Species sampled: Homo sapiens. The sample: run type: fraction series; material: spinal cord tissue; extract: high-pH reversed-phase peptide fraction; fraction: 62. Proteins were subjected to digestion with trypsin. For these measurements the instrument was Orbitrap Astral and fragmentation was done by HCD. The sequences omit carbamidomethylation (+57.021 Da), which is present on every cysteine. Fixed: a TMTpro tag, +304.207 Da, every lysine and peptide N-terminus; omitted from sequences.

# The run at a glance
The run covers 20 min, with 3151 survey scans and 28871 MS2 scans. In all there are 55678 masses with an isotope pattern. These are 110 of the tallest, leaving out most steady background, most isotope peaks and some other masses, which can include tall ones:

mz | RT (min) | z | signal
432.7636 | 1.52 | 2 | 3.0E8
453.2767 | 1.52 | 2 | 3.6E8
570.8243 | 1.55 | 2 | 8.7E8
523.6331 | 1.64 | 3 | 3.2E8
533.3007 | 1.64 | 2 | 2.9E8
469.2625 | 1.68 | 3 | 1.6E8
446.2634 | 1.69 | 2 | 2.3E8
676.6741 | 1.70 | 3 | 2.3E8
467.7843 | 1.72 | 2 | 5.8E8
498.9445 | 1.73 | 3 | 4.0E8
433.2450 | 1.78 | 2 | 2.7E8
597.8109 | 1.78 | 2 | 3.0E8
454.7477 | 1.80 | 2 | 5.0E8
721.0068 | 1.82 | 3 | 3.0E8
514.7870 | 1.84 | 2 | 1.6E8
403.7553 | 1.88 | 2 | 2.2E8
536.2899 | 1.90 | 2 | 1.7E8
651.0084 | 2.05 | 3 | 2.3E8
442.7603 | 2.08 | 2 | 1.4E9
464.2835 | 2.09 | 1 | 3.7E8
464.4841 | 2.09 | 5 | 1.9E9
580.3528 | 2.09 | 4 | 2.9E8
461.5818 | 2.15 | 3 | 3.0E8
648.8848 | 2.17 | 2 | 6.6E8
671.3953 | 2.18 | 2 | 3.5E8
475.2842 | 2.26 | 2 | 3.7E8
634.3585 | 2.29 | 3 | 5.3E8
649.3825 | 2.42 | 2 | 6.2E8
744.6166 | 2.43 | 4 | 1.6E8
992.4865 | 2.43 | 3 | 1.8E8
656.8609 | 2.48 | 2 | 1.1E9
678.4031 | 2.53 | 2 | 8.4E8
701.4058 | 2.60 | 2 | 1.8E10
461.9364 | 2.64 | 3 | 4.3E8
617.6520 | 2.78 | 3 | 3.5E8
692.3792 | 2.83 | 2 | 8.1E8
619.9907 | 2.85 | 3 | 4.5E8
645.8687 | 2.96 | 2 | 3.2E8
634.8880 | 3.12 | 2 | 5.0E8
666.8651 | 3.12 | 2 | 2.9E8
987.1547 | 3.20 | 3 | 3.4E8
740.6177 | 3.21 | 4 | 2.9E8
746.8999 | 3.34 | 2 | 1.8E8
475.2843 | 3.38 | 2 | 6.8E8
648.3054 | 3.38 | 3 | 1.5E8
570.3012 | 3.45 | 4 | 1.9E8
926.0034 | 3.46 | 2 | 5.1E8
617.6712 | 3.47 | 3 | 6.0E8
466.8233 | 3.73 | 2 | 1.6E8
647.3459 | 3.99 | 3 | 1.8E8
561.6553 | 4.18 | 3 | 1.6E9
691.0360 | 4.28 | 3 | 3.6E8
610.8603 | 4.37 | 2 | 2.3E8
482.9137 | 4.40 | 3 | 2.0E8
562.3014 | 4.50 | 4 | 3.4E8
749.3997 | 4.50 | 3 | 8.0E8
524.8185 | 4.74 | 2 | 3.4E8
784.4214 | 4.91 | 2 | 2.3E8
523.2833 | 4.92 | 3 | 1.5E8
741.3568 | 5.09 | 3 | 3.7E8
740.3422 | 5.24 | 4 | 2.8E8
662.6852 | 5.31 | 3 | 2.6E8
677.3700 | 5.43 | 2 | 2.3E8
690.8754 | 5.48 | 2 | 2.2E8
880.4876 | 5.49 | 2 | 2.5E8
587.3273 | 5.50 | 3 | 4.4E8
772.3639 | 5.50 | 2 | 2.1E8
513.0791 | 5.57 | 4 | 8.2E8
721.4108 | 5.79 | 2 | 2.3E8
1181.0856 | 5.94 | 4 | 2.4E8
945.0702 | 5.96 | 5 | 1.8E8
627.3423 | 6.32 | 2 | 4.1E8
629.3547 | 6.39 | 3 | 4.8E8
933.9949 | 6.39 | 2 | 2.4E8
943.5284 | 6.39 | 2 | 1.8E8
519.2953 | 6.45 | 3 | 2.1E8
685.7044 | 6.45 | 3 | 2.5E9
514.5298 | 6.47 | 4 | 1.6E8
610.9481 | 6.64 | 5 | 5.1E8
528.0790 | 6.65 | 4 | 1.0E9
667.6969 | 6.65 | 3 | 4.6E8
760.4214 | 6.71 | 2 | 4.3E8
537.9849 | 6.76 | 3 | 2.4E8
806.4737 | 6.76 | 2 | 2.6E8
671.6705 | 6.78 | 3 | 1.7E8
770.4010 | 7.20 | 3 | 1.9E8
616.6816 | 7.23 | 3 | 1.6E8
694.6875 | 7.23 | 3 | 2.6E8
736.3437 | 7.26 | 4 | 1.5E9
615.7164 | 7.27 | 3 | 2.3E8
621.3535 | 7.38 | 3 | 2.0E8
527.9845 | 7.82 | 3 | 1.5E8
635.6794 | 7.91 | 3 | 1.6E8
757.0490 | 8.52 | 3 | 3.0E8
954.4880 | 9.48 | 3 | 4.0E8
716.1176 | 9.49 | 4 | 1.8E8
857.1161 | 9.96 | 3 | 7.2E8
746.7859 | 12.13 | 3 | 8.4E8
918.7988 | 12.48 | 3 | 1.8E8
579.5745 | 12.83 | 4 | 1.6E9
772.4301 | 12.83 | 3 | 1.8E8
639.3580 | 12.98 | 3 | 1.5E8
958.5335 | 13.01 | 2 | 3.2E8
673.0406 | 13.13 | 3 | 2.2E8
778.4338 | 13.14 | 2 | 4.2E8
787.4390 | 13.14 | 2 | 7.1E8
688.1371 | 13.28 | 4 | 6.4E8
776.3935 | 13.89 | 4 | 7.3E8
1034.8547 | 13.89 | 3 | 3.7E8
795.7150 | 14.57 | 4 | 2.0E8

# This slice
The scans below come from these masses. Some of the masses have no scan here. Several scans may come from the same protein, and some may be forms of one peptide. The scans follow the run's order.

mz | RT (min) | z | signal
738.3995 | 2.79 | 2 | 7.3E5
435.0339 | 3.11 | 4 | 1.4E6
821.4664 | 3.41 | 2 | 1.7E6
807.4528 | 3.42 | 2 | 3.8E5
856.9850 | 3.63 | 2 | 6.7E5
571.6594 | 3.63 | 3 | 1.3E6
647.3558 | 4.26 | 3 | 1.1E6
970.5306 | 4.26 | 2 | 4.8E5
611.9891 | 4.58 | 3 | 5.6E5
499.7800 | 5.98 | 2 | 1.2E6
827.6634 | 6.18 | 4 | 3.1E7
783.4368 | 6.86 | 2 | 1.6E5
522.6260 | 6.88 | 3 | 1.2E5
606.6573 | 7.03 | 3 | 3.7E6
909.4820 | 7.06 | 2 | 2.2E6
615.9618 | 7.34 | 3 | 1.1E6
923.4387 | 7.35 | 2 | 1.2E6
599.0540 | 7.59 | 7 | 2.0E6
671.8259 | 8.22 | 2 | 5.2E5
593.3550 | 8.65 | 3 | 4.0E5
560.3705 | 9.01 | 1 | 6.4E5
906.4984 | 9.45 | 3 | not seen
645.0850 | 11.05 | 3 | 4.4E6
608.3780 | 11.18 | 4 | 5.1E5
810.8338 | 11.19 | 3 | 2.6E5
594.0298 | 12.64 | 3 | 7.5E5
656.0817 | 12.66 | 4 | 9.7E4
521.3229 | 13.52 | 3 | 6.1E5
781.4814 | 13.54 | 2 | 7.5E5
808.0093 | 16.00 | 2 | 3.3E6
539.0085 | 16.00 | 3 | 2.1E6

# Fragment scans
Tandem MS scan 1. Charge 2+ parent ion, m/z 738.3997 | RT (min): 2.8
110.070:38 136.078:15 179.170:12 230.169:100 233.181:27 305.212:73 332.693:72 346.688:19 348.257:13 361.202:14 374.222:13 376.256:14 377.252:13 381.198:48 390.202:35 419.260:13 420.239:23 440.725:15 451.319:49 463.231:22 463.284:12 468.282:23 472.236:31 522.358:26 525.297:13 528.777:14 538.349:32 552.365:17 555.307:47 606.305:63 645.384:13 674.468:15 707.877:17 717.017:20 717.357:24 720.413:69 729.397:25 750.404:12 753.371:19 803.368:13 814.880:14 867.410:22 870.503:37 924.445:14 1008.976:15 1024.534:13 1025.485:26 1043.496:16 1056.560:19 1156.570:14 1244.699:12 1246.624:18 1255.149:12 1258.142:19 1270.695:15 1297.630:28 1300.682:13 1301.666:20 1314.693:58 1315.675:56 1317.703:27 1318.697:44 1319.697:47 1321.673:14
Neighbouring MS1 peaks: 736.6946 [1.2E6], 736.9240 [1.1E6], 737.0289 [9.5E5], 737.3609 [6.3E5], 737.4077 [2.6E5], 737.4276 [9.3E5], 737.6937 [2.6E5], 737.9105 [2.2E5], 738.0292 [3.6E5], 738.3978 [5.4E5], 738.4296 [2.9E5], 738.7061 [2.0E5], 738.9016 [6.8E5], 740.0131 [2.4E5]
Hits:
1) DADFNGTK	99%
Assigned peaks:
y1+	451.32
y2+	552.37
y5+	870.50
y7+	1056.56
y7++	528.78
b1+	420.24
b3+	606.31
b4+	753.37
b5+	867.41
b6+	924.45
b7+	1025.49
a2+	463.28
p-H2O++	729.40
cleaved tag	305.21

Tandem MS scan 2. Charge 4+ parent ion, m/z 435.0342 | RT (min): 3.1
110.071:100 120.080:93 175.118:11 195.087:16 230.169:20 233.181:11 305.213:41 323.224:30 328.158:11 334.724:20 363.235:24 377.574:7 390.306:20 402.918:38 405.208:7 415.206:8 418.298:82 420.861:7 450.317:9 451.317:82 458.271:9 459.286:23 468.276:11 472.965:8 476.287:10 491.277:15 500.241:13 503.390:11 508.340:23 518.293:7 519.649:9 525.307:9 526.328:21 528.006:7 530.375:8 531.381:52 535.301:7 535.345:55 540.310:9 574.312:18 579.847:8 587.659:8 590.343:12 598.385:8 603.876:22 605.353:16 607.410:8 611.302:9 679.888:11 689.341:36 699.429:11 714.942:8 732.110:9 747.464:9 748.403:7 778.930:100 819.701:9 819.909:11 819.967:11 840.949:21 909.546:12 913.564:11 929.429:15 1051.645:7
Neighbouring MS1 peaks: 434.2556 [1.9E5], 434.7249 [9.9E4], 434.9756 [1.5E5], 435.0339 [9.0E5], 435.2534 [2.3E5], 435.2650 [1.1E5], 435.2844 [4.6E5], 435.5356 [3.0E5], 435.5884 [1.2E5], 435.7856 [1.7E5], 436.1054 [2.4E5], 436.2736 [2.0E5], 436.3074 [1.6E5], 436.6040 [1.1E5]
Hits:
1) LLHEKGK	95%
Assigned peaks:
y1+	451.32
y2+	508.34
y4++	535.35
y5++	603.88
y5+++	402.92
b1+	418.30
b2+	531.38
b3++	334.72
a1+	390.31
a2+	503.39
immonium H	110.07
cleaved tag	305.21

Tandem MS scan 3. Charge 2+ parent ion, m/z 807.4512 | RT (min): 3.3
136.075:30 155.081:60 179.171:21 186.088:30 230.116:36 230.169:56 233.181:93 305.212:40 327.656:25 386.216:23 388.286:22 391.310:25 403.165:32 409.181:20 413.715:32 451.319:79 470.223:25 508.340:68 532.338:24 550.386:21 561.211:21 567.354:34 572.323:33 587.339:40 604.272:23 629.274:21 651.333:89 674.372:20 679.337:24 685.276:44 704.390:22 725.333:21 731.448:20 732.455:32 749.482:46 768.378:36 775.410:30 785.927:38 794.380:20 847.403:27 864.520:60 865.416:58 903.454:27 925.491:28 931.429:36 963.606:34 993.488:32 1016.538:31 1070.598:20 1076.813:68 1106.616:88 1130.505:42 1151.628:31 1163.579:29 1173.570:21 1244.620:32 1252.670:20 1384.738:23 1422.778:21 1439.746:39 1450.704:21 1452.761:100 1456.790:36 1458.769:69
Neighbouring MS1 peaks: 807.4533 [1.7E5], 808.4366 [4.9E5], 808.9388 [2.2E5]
Hits:
1) GSSDVDQLGK	99%
Assigned peaks:
y1+	451.32
y2+	508.34
y4+	749.48
y5+	864.52
y9+	1252.67
b4+	651.33
b6+	865.42
b7+	993.49
b9+	1163.58
y4-NH3+	732.46
b6-H2O+	847.40
cleaved tag	305.21

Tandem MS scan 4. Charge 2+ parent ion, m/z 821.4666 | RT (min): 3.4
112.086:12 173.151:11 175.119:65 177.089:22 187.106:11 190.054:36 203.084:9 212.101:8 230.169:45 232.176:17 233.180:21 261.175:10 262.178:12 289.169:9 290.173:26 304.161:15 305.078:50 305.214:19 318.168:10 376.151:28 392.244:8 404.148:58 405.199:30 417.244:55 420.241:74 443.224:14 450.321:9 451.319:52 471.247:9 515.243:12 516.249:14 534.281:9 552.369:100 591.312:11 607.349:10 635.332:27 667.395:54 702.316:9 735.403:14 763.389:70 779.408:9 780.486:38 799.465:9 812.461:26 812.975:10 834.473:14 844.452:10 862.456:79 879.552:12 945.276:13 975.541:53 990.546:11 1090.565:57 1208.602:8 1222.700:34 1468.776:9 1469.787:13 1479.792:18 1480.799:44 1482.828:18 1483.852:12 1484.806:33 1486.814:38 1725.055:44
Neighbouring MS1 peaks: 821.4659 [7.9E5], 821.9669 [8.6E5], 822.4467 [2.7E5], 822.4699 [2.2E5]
Hits:
1) DGGTQVIDTK	99%
Assigned peaks:
y1+	451.32
y2+	552.37
y3+	667.40
y4+	780.49
y5+	879.55
y9+	1222.70
b1+	420.24
b3+	534.28
b4+	635.33
b5+	763.39
b6+	862.46
b7+	975.54
b8+	1090.57
b6-H2O+	844.45
a1+	392.24
p-H2O++	812.46
cleaved tag	305.21

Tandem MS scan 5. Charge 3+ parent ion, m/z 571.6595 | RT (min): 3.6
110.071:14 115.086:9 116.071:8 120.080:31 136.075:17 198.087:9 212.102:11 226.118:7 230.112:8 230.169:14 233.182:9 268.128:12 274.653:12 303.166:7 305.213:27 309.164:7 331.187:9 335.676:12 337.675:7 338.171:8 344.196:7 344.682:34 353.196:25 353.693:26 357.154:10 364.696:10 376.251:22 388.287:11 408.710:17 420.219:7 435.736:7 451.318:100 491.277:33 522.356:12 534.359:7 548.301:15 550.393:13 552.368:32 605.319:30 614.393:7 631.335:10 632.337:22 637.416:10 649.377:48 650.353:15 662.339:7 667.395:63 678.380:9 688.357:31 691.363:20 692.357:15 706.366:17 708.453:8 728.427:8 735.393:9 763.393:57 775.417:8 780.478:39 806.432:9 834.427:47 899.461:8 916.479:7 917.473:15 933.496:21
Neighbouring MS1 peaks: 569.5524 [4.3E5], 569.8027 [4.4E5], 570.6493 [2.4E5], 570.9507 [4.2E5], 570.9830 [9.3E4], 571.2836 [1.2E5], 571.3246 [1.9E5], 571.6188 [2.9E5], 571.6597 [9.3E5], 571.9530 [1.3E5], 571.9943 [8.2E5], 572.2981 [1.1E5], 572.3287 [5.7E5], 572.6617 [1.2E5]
Relative to scan 4, the neutral mass is about 71.04 Da heavier. Shared peaks include that scan's y1+, y2+, y3+ and y4+. Moved by the same mass: scan 4's b1+ to 491.28 (b2+ here), b3+ to 605.32 (b4+ here), b4+ to 706.37 (b5+ here), b5+ to 834.43 (b6+ here), b6+ to 933.50 (b7+ here).
Hits:
1) ADGGTQVIDTK	99%
Assigned peaks:
y1+	451.32
y2+	552.37
y3+	667.40
y4+	780.48
b1+	376.25
b2+	491.28
b3+	548.30
b4+	605.32
b5+	706.37
b6+	834.43
b7+	933.50
y2-H2O+	534.36
y3-H2O+	649.38
b5-H2O+	688.36
a6+	806.43
internal-TQ-H2O	212.10
internal-TQ	230.11
cleaved tag	305.21

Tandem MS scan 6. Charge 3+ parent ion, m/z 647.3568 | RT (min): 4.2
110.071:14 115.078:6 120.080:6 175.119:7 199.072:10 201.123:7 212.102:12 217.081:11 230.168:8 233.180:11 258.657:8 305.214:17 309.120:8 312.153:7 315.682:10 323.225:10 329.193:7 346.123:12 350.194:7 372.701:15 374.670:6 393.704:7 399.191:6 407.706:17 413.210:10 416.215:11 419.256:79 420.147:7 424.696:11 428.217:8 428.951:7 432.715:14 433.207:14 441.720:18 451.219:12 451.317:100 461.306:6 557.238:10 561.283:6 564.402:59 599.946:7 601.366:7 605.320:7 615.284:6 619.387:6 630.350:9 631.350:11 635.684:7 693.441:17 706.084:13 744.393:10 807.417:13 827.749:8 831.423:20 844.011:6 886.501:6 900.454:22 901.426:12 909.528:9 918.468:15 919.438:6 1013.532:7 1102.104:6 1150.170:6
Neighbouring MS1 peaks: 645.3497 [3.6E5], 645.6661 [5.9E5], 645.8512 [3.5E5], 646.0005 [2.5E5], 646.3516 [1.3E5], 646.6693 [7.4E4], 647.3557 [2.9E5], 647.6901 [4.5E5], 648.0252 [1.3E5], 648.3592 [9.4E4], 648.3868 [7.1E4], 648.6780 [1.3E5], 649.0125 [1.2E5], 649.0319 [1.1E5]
Hits:
1) NPNNSSLSEEIK	99%
Assigned peaks:
y1+	451.32
y2+	564.40
y3+	693.44
y5+	909.53
b1+	419.26
b3+	630.35
b4+	744.39
b5+	831.42
b6+	918.47
b6-H2O+	900.45
b6-NH3+	901.43
b7-H2O+	1013.53
internal-SE-H2O	199.07
internal-SL	201.12
internal-PN	212.10
internal-SE	217.08
internal-SEE	346.12
cleaved tag	305.21

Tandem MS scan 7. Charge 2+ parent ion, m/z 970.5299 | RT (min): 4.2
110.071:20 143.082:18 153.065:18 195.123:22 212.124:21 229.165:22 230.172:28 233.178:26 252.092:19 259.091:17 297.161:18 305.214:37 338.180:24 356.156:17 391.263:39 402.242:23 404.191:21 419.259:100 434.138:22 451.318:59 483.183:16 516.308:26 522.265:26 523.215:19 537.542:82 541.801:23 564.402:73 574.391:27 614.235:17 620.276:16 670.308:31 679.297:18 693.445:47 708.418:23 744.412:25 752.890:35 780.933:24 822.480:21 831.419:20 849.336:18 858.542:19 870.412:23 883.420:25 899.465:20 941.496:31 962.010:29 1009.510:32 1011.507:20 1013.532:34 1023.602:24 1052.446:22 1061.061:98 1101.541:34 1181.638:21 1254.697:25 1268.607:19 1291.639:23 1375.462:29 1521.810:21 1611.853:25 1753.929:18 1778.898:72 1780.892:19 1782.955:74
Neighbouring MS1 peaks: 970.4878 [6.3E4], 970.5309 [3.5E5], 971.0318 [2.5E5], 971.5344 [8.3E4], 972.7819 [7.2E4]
Same neutral mass as scan 6, at another charge and at about the same time. Recurring here: scan 6's b1+, b5+, y1+, y2+ and y3+.
Hits:
1) NPNNSSLSEEIK	99%
Assigned peaks:
y1+	451.32
y2+	564.40
y3+	693.45
y4+	822.48
y11+	1521.81
b1+	419.26
b2+	516.31
b5+	831.42
y11-NH3++	752.89
b7-H2O+	1013.53
b8-NH3+	1101.54
a1+	391.26
p-NH3++	962.01
cleaved tag	305.21

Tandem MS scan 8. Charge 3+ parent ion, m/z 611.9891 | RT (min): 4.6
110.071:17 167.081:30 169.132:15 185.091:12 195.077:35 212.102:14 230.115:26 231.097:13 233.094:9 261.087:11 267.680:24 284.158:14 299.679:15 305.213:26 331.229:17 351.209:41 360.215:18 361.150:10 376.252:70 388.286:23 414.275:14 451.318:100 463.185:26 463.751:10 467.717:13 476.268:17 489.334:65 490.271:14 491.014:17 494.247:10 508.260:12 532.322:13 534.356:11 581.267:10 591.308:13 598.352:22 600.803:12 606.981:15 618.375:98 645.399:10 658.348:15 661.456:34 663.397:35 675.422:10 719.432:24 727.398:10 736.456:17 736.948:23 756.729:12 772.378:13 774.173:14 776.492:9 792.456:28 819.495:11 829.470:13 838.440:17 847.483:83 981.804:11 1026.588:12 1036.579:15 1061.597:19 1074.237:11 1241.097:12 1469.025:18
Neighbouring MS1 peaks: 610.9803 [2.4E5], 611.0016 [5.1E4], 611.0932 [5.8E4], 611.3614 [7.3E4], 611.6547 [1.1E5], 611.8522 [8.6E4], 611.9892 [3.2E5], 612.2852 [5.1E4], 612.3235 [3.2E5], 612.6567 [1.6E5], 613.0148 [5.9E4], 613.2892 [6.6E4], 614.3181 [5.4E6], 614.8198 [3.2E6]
Hits:
1) ALETQMEEM(+15.99)K	99%
Assigned peaks:
y1+	451.32
y2+	598.35
y2++	299.68
y3+	727.40
y5++	494.25
b1+	376.25
b2+	489.33
b3+	618.38
b4+	719.43
b5+	847.48
y2-CH4SO+	534.36
y2-CH4SO++	267.68
y3-CH4SO+	663.40
y4-H2O+	838.44
b5-H2O+	829.47
cleaved tag	305.21

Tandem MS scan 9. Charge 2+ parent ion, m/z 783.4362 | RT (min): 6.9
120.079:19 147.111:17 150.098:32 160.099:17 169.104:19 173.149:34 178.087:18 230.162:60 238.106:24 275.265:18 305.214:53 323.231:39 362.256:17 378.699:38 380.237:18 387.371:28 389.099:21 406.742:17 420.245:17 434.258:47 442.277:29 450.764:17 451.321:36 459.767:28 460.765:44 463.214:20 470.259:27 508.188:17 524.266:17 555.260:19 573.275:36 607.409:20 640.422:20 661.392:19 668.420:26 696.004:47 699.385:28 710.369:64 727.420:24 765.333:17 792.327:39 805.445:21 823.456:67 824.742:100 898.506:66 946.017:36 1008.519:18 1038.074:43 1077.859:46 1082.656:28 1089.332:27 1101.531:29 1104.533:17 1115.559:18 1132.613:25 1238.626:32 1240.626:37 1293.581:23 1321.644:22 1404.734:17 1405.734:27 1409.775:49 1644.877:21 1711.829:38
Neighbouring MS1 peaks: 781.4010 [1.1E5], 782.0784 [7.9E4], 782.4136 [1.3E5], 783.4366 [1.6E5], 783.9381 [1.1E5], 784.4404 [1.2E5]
Hits:
1) EEFLYEK	90%
Assigned peaks:
y1+	451.32
b1+	434.26
b3+	710.37
b4+	823.46
b6+	1115.56
y4-NH3++	420.25
b4-H2O+	805.45
immonium F	120.08
cleaved tag	305.21

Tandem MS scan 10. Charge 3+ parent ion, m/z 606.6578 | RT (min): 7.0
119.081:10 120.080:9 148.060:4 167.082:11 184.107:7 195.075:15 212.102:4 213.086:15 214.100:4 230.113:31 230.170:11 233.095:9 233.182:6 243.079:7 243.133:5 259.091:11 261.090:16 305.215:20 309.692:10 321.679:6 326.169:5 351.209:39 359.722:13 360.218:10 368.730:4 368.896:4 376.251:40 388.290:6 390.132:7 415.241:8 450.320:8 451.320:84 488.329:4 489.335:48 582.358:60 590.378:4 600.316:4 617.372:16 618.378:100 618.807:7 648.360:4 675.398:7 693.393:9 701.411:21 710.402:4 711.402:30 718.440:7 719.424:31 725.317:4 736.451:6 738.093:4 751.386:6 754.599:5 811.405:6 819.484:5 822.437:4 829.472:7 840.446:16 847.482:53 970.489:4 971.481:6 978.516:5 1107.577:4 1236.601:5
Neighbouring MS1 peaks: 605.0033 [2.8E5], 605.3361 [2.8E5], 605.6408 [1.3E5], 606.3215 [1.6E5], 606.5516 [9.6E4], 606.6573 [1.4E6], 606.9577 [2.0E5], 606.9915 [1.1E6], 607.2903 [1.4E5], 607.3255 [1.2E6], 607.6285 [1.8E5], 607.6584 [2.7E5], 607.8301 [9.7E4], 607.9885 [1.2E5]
Relative to scan 8, the neutral mass is about 15.99 Da lighter. Recurring here: scan 8's b1+, b2+, b3+, b4+, b5+ and y1+. Shifted by that mass: scan 8's y2+ to 582.36, y3+ to 711.40.
Hits:
1) ALETQMEEMK	99%
Assigned peaks:
y1+	451.32
y2+	582.36
y3+	711.40
y4+	840.45
y5+	971.48
b1+	376.25
b2+	489.34
b3+	618.38
b4+	719.42
b5+	847.48
b6+	978.52
b8+	1236.60
y3-H2O+	693.39
y4-H2O+	822.44
b4-H2O+	701.41
b5-H2O+	829.47
a3+	590.38
a5+	819.48
internal-TQ-H2O	212.10
internal-TQ	230.11
internal-ME-CO	233.10
internal-ME-H2O	243.08
internal-LE	243.13
internal-EE	259.09
internal-ME	261.09
internal-MEE	390.13
cleaved tag	305.22

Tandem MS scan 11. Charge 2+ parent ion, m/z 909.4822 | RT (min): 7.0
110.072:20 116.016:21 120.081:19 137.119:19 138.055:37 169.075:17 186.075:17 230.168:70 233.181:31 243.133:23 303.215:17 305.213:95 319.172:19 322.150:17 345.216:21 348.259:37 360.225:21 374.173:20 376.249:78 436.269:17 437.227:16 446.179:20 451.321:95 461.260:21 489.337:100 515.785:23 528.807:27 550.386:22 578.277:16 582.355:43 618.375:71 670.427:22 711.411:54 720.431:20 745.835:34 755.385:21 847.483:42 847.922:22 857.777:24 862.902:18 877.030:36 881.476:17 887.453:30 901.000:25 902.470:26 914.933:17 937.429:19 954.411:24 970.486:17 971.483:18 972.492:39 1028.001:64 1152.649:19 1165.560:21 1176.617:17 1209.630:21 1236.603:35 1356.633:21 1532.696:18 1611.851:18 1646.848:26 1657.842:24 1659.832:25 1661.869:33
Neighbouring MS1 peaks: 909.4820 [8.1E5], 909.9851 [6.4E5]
The same neutral mass as scan 10, at another charge and at about the same time. Shared peaks include scan 10's b2+, b3+, b5+, b8+, y1+, y2+, y3+ and y5+.
Hits:
1) ALETQMEEMK	99%
Assigned peaks:
y1+	451.32
y2+	582.36
y3+	711.41
y5+	971.48
b1+	376.25
b2+	489.34
b3+	618.38
b5+	847.48
b8+	1236.60
a1+	348.26
cleaved tag	305.21

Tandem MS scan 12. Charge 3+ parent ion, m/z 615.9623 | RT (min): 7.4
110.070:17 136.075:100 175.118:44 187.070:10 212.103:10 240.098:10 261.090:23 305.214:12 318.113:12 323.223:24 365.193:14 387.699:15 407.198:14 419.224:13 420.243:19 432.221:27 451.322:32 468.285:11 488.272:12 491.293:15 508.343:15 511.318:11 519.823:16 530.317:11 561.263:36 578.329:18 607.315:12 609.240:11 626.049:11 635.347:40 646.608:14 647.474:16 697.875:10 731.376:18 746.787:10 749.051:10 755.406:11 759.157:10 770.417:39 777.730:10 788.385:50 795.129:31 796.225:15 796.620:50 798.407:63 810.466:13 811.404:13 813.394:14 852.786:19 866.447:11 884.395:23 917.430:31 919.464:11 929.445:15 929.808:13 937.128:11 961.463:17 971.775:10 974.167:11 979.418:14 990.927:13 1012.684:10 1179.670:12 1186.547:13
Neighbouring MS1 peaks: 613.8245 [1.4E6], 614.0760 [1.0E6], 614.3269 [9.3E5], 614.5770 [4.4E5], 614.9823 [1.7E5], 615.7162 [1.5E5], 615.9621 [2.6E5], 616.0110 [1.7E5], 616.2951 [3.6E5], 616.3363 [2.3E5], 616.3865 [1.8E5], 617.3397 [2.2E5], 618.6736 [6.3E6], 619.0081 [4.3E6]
Hits:
1) WSGYMEGAVEAGER	99%
Assigned peaks:
y1+	175.12
y4+	432.22
y5+	561.26
y7+	731.38
y8+	788.39
y9+	917.43
b1+	491.29
b2+	578.33
b3+	635.35
b4+	798.41
b5+	929.45
b8+	1186.55
a4+	770.42
internal-MEG	318.11
immonium Y	136.08
cleaved tag	305.21

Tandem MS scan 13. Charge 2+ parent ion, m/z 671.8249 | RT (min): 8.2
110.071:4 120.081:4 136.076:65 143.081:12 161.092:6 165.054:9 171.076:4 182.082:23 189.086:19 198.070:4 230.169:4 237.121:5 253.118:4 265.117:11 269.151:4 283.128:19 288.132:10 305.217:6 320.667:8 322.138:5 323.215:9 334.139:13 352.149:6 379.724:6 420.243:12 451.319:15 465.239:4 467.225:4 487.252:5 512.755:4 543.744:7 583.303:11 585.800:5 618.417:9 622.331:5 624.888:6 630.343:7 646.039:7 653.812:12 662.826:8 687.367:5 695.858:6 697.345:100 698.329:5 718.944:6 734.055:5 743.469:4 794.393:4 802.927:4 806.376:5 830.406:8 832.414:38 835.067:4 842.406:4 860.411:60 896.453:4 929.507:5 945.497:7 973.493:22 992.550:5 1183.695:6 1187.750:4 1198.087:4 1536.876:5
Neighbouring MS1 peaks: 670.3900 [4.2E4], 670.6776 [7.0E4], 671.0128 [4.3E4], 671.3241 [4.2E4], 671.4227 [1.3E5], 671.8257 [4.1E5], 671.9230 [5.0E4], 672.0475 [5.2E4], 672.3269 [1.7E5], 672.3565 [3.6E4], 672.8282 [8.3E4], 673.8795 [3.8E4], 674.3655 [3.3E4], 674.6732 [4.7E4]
Hits:
1) DYGGYLSTY	99%
Assigned peaks:
y1+	182.08
y2+	283.13
b1+	420.24
b2+	583.30
b4+	697.35
b5+	860.41
b6+	973.49
y2-H2O+	265.12
y3-H2O+	352.15
b5-H2O+	842.41
a5+	832.41
a6+	945.50
p-H2O++	662.83
internal-ST-CO	161.09
internal-ST-H2O	171.08
internal-ST	189.09
immonium Y	136.08

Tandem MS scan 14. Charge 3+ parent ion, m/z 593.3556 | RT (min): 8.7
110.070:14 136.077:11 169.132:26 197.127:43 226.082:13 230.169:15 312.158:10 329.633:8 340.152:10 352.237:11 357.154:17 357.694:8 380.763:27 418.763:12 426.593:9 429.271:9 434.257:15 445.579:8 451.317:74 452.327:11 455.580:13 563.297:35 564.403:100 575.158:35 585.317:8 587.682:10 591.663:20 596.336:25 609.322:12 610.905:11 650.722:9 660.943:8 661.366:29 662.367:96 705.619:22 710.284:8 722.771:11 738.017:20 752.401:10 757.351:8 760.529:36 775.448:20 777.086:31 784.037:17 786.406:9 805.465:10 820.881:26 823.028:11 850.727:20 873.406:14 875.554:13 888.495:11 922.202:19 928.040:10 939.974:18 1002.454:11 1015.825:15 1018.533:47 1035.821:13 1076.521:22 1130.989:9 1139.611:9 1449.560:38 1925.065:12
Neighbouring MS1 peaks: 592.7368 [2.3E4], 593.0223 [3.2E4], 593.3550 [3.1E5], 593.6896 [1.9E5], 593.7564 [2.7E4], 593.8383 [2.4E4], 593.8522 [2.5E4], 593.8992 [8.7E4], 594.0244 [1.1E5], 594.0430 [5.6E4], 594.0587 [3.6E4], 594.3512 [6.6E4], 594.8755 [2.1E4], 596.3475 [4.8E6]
Hits:
1) EEVLQDPVLK	99%
Assigned peaks:
y1+	451.32
y2+	564.40
y4+	760.53
y4++	380.76
y5+	875.55
b1+	434.26
b2+	563.30
b3+	662.37
b4+	775.45
b6+	1018.53
y5-H2O++	429.27
p-NH3+++	587.68

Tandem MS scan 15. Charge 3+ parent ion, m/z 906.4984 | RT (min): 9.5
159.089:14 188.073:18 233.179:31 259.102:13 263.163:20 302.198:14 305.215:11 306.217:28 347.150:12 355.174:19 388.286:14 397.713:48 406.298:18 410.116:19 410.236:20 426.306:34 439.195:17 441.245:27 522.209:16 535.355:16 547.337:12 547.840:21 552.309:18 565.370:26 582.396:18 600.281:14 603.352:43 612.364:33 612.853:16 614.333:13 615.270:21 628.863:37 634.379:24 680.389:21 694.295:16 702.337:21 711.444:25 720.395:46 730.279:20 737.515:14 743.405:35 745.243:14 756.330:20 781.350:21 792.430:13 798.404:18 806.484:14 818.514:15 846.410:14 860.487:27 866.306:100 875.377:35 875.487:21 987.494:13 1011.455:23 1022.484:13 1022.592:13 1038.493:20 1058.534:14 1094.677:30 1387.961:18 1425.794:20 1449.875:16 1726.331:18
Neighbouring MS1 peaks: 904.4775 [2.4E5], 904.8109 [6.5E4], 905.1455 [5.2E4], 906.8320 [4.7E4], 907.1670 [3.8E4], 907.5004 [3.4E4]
Hits: unknown

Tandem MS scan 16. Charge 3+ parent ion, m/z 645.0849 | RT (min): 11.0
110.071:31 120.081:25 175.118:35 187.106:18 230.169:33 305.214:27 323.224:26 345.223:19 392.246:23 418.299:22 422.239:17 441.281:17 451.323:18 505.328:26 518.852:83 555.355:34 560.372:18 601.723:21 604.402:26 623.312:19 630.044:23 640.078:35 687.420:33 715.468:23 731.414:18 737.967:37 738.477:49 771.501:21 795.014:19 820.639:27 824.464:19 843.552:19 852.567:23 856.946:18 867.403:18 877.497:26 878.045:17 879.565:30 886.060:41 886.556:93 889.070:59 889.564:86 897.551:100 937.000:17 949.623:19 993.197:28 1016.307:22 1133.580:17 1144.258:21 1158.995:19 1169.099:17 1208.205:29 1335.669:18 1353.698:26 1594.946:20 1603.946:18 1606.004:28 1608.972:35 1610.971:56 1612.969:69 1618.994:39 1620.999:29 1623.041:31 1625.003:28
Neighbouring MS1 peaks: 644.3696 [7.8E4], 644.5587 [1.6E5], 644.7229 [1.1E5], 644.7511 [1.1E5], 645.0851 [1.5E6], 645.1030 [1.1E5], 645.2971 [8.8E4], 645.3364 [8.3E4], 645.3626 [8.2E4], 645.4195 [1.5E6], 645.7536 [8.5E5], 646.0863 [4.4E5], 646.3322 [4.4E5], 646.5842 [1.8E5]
Hits:
1) SLVKPITQLLGR	99%
Assigned peaks:
y1+	175.12
y3+	345.22
y6+	687.42
y8+	897.55
y11++	771.50
b1+	392.25
b2+	505.33
b3+	604.40
b4++	518.85
b8++	738.48
b9++	795.01
y4-NH3+	441.28
cleaved tag	305.21

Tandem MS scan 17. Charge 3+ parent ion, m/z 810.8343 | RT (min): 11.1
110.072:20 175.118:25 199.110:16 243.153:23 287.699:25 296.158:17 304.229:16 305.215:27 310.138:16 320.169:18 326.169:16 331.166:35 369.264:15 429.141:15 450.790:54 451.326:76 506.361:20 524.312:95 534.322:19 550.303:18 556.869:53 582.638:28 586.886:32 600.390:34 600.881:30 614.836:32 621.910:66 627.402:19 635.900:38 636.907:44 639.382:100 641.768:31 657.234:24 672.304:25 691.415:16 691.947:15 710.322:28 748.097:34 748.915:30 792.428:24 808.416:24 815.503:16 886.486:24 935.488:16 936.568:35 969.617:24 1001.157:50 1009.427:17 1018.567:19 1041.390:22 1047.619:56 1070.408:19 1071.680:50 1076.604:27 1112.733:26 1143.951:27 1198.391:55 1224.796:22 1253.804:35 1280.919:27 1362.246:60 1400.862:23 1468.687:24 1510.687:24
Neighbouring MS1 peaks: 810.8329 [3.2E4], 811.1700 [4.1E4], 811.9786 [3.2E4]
Hits:
1) KYVISAIPPTLGMK	99%
Assigned peaks:
y1+	451.33
y3+	639.38
y7+	1047.62
y7++	524.31
b1++	369.26
b2++	450.79
b4+	1112.73
b4++	556.87
b5++	600.39
b6++	635.90
b6-NH3++	627.40
internal-PPT	296.16
cleaved tag	305.22

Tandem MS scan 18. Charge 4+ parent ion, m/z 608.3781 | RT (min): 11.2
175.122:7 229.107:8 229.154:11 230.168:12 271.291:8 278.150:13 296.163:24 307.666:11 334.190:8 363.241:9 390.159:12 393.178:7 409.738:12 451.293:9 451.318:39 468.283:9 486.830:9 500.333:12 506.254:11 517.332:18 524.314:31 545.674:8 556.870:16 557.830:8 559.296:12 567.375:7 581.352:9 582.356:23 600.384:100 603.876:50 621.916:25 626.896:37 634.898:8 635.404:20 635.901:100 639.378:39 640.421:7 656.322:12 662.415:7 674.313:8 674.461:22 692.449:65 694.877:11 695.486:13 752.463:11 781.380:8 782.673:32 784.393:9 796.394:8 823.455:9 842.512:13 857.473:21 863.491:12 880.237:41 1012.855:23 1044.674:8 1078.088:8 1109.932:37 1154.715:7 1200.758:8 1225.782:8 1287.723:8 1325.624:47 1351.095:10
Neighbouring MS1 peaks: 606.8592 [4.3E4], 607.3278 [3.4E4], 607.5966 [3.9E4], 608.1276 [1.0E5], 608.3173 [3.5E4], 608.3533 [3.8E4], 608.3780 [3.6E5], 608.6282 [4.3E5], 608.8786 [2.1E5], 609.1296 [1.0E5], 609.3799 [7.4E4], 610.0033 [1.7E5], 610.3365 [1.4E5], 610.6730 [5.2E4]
The same neutral mass as scan 17, at another charge and at about the same time. The peaks in common include that scan's b4++, b5++, b6++, y1+, y3+ and y7++.
Hits:
1) KYVISAIPPTLGMK	99%
Assigned peaks:
y1+	451.32
y2+	582.36
y3+	639.38
y4+	752.46
y7++	524.31
b3++	500.33
b4++	556.87
b5++	600.38
b6++	635.90
b7++	692.45
b6-H2O++	626.90
p-H2O++++	603.88

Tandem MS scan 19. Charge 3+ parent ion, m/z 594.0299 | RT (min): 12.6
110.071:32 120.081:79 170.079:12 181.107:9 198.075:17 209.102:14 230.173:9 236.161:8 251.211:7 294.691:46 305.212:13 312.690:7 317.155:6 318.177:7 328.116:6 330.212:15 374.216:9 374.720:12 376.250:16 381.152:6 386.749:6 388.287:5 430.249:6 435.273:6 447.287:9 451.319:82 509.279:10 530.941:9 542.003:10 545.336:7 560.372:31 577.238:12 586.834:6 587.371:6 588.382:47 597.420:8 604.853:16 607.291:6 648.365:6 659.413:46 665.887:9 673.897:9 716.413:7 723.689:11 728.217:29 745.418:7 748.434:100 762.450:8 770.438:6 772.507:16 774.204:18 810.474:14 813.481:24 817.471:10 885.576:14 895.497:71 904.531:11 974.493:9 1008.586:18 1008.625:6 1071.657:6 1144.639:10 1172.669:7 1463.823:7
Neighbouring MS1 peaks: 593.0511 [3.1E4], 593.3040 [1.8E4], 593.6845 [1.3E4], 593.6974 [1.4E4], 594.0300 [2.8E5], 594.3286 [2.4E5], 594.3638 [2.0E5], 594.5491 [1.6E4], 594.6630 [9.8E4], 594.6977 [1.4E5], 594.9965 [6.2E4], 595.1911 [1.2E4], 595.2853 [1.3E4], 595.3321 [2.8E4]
Hits:
1) AAIMGFILAHK	99%
Assigned peaks:
y1+	451.32
y2+	588.38
y2++	294.69
y3+	659.41
y3++	330.21
y4+	772.51
y4++	386.75
y5+	885.58
y7++	545.34
b1+	376.25
b2+	447.29
b3+	560.37
b5+	748.43
b6+	895.50
b7+	1008.59
internal-AH-CO	181.11
internal-AH	209.10
internal-ILAH	435.27
immonium H	110.07
immonium F	120.08
cleaved tag	305.21

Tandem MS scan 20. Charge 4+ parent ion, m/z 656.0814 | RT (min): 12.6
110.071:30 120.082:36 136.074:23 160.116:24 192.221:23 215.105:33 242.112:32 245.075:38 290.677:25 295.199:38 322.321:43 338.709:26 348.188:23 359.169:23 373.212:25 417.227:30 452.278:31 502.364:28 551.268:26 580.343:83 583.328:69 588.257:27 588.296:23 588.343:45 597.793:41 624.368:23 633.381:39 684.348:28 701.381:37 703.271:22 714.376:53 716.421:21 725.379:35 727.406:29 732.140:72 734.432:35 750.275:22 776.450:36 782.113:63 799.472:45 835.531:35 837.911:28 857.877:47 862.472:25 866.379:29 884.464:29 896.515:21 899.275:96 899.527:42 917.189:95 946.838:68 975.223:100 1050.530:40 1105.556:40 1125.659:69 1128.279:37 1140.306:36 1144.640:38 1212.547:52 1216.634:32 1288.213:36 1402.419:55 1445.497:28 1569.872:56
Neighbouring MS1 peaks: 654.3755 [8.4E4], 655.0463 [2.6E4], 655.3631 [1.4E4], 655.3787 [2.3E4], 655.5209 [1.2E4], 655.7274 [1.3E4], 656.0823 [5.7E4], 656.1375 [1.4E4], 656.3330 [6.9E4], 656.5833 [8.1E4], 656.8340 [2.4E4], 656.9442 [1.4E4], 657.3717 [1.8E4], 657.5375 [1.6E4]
Hits:
1) FQFELTLDEEDSEGPEK	90%
Assigned peaks:
y4+	734.43
y8++	597.79
b1+	452.28
b2+	580.34
b3+	727.41
y4-H2O+	716.42
immonium F	120.08

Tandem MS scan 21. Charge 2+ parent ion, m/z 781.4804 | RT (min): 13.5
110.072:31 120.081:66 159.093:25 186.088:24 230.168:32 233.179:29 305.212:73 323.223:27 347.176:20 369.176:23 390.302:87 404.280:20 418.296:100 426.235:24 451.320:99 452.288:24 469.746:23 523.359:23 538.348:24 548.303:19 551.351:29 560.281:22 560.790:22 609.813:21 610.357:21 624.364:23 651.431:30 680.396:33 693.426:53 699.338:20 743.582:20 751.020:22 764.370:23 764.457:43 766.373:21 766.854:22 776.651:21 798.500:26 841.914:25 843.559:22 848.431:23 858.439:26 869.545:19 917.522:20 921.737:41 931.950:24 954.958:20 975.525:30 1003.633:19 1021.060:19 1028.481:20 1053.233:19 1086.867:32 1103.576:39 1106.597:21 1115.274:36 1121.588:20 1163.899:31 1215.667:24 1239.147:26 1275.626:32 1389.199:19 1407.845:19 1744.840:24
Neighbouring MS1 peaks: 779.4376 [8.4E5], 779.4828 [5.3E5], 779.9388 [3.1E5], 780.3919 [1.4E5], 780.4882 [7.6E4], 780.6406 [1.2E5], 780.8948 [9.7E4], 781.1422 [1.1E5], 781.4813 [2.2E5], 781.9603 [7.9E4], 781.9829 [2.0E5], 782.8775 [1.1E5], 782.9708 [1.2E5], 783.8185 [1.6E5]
Hits:
1) IFQAFLSK	99%
Assigned peaks:
y1+	451.32
y2+	538.35
y3+	651.43
y4+	798.50
y5+	869.55
b1+	418.30
b3+	693.43
b4+	764.46
a1+	390.30
immonium F	120.08
cleaved tag	305.21

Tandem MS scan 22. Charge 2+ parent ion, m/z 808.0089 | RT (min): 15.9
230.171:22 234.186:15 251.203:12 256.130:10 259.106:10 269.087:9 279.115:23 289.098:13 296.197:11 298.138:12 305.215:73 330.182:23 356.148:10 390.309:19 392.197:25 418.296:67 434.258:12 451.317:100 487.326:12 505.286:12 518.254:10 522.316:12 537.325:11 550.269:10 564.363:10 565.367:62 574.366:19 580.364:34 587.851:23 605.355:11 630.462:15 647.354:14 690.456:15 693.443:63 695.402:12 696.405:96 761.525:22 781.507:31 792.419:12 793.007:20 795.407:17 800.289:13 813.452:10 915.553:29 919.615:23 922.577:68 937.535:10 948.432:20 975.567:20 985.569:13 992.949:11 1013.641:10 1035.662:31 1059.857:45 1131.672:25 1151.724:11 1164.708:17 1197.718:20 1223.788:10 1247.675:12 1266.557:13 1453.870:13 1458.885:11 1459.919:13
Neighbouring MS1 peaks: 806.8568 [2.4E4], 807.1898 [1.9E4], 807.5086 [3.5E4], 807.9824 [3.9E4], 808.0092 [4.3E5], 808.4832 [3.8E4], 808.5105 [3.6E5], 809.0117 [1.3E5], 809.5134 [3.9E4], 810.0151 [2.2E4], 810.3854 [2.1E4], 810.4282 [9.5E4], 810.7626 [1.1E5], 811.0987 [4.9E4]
Hits:
1) LFMLLLEK	99%
Assigned peaks:
y1+	451.32
y2+	580.36
y3+	693.44
y5+	919.62
y7+	1197.72
b1+	418.30
b2+	565.37
b3+	696.41
b5+	922.58
b6+	1035.66
b7+	1164.71
a1+	390.31
internal-FM	279.12
internal-FMLL	505.29
cleaved tag	305.22

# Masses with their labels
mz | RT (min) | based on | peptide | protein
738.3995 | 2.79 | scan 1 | DADFNGTK | MYH11
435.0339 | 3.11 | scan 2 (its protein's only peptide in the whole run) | LLHEKGK | NWD2 (rests on one peptide)
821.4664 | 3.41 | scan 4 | DGGTQVIDTK | DLD
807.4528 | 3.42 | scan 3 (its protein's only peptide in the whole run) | GSSDVDQLGK | CDK6 (rests on one peptide)
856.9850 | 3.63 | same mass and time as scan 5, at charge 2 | ADGGTQVIDTK | DLD
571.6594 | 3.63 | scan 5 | ADGGTQVIDTK | DLD
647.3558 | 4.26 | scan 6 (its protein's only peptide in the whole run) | NPNNSSLSEEIK | FERRY3 (rests on one peptide)
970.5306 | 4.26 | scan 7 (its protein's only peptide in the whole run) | NPNNSSLSEEIK | FERRY3 (rests on one peptide)
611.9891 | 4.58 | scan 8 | ALETQMEEM(+15.99)K | MYH11
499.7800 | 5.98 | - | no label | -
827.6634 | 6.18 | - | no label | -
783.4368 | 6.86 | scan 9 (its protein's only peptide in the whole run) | EEFLYEK | SH3GLB2 (rests on one peptide)
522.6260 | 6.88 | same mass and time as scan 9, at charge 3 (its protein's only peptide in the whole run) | EEFLYEK | SH3GLB2 (rests on one peptide)
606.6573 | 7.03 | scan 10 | ALETQMEEMK | MYH11
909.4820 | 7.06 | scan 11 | ALETQMEEMK | MYH11
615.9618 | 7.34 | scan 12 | WSGYMEGAVEAGER | MAOB (or a close relative)
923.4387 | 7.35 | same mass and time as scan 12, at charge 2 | WSGYMEGAVEAGER | MAOB (or a close relative)
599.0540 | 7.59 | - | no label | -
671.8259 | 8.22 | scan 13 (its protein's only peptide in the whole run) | DYGGYLSTY | DPP6 (rests on one peptide)
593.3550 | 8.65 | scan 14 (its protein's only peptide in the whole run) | EEVLQDPVLK | DHRS1 (rests on one peptide)
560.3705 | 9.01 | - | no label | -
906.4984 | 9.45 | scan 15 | no label | -
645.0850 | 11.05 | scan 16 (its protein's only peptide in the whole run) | SLVKPITQLLGR | ITGAM (rests on one peptide)
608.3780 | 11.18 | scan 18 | KYVISAIPPTLGMK | MAOB
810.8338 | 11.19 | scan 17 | KYVISAIPPTLGMK | MAOB
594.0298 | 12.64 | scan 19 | AAIMGFILAHK | MAOB
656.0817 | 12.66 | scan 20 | FQFELTLDEEDSEGPEK | PDE4B (or a close relative)
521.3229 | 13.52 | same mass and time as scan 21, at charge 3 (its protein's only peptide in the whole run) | IFQAFLSK | PLXNC1 (rests on one peptide)
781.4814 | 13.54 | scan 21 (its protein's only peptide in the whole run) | IFQAFLSK | PLXNC1 (rests on one peptide)
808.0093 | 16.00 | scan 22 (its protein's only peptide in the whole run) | LFMLLLEK | DDB1 (rests on one peptide)
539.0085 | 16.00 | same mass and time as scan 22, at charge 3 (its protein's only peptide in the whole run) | LFMLLLEK | DDB1 (rests on one peptide)

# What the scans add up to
- Scans 1, 8, 10 and 11: 2 peptides of Myosin-11 (MYH11, P35749). These scans cover residues 1536-1545 and 1962-1969 of its 1972 residues.
- Scans 4 and 5: 2 peptides of Dihydrolipoyl dehydrogenase, mitochondrial (DLD, P09622). These scans cover residues 167-177 of its 509 residues.
- Scans 12, 17, 18 and 19: 3 peptides of Amine oxidase [flavin-containing] B (MAOB, P27338). These scans cover residues 258-271, 338-348 and 432-445 of its 520 residues. 1 of the peptides could also come from a close relative.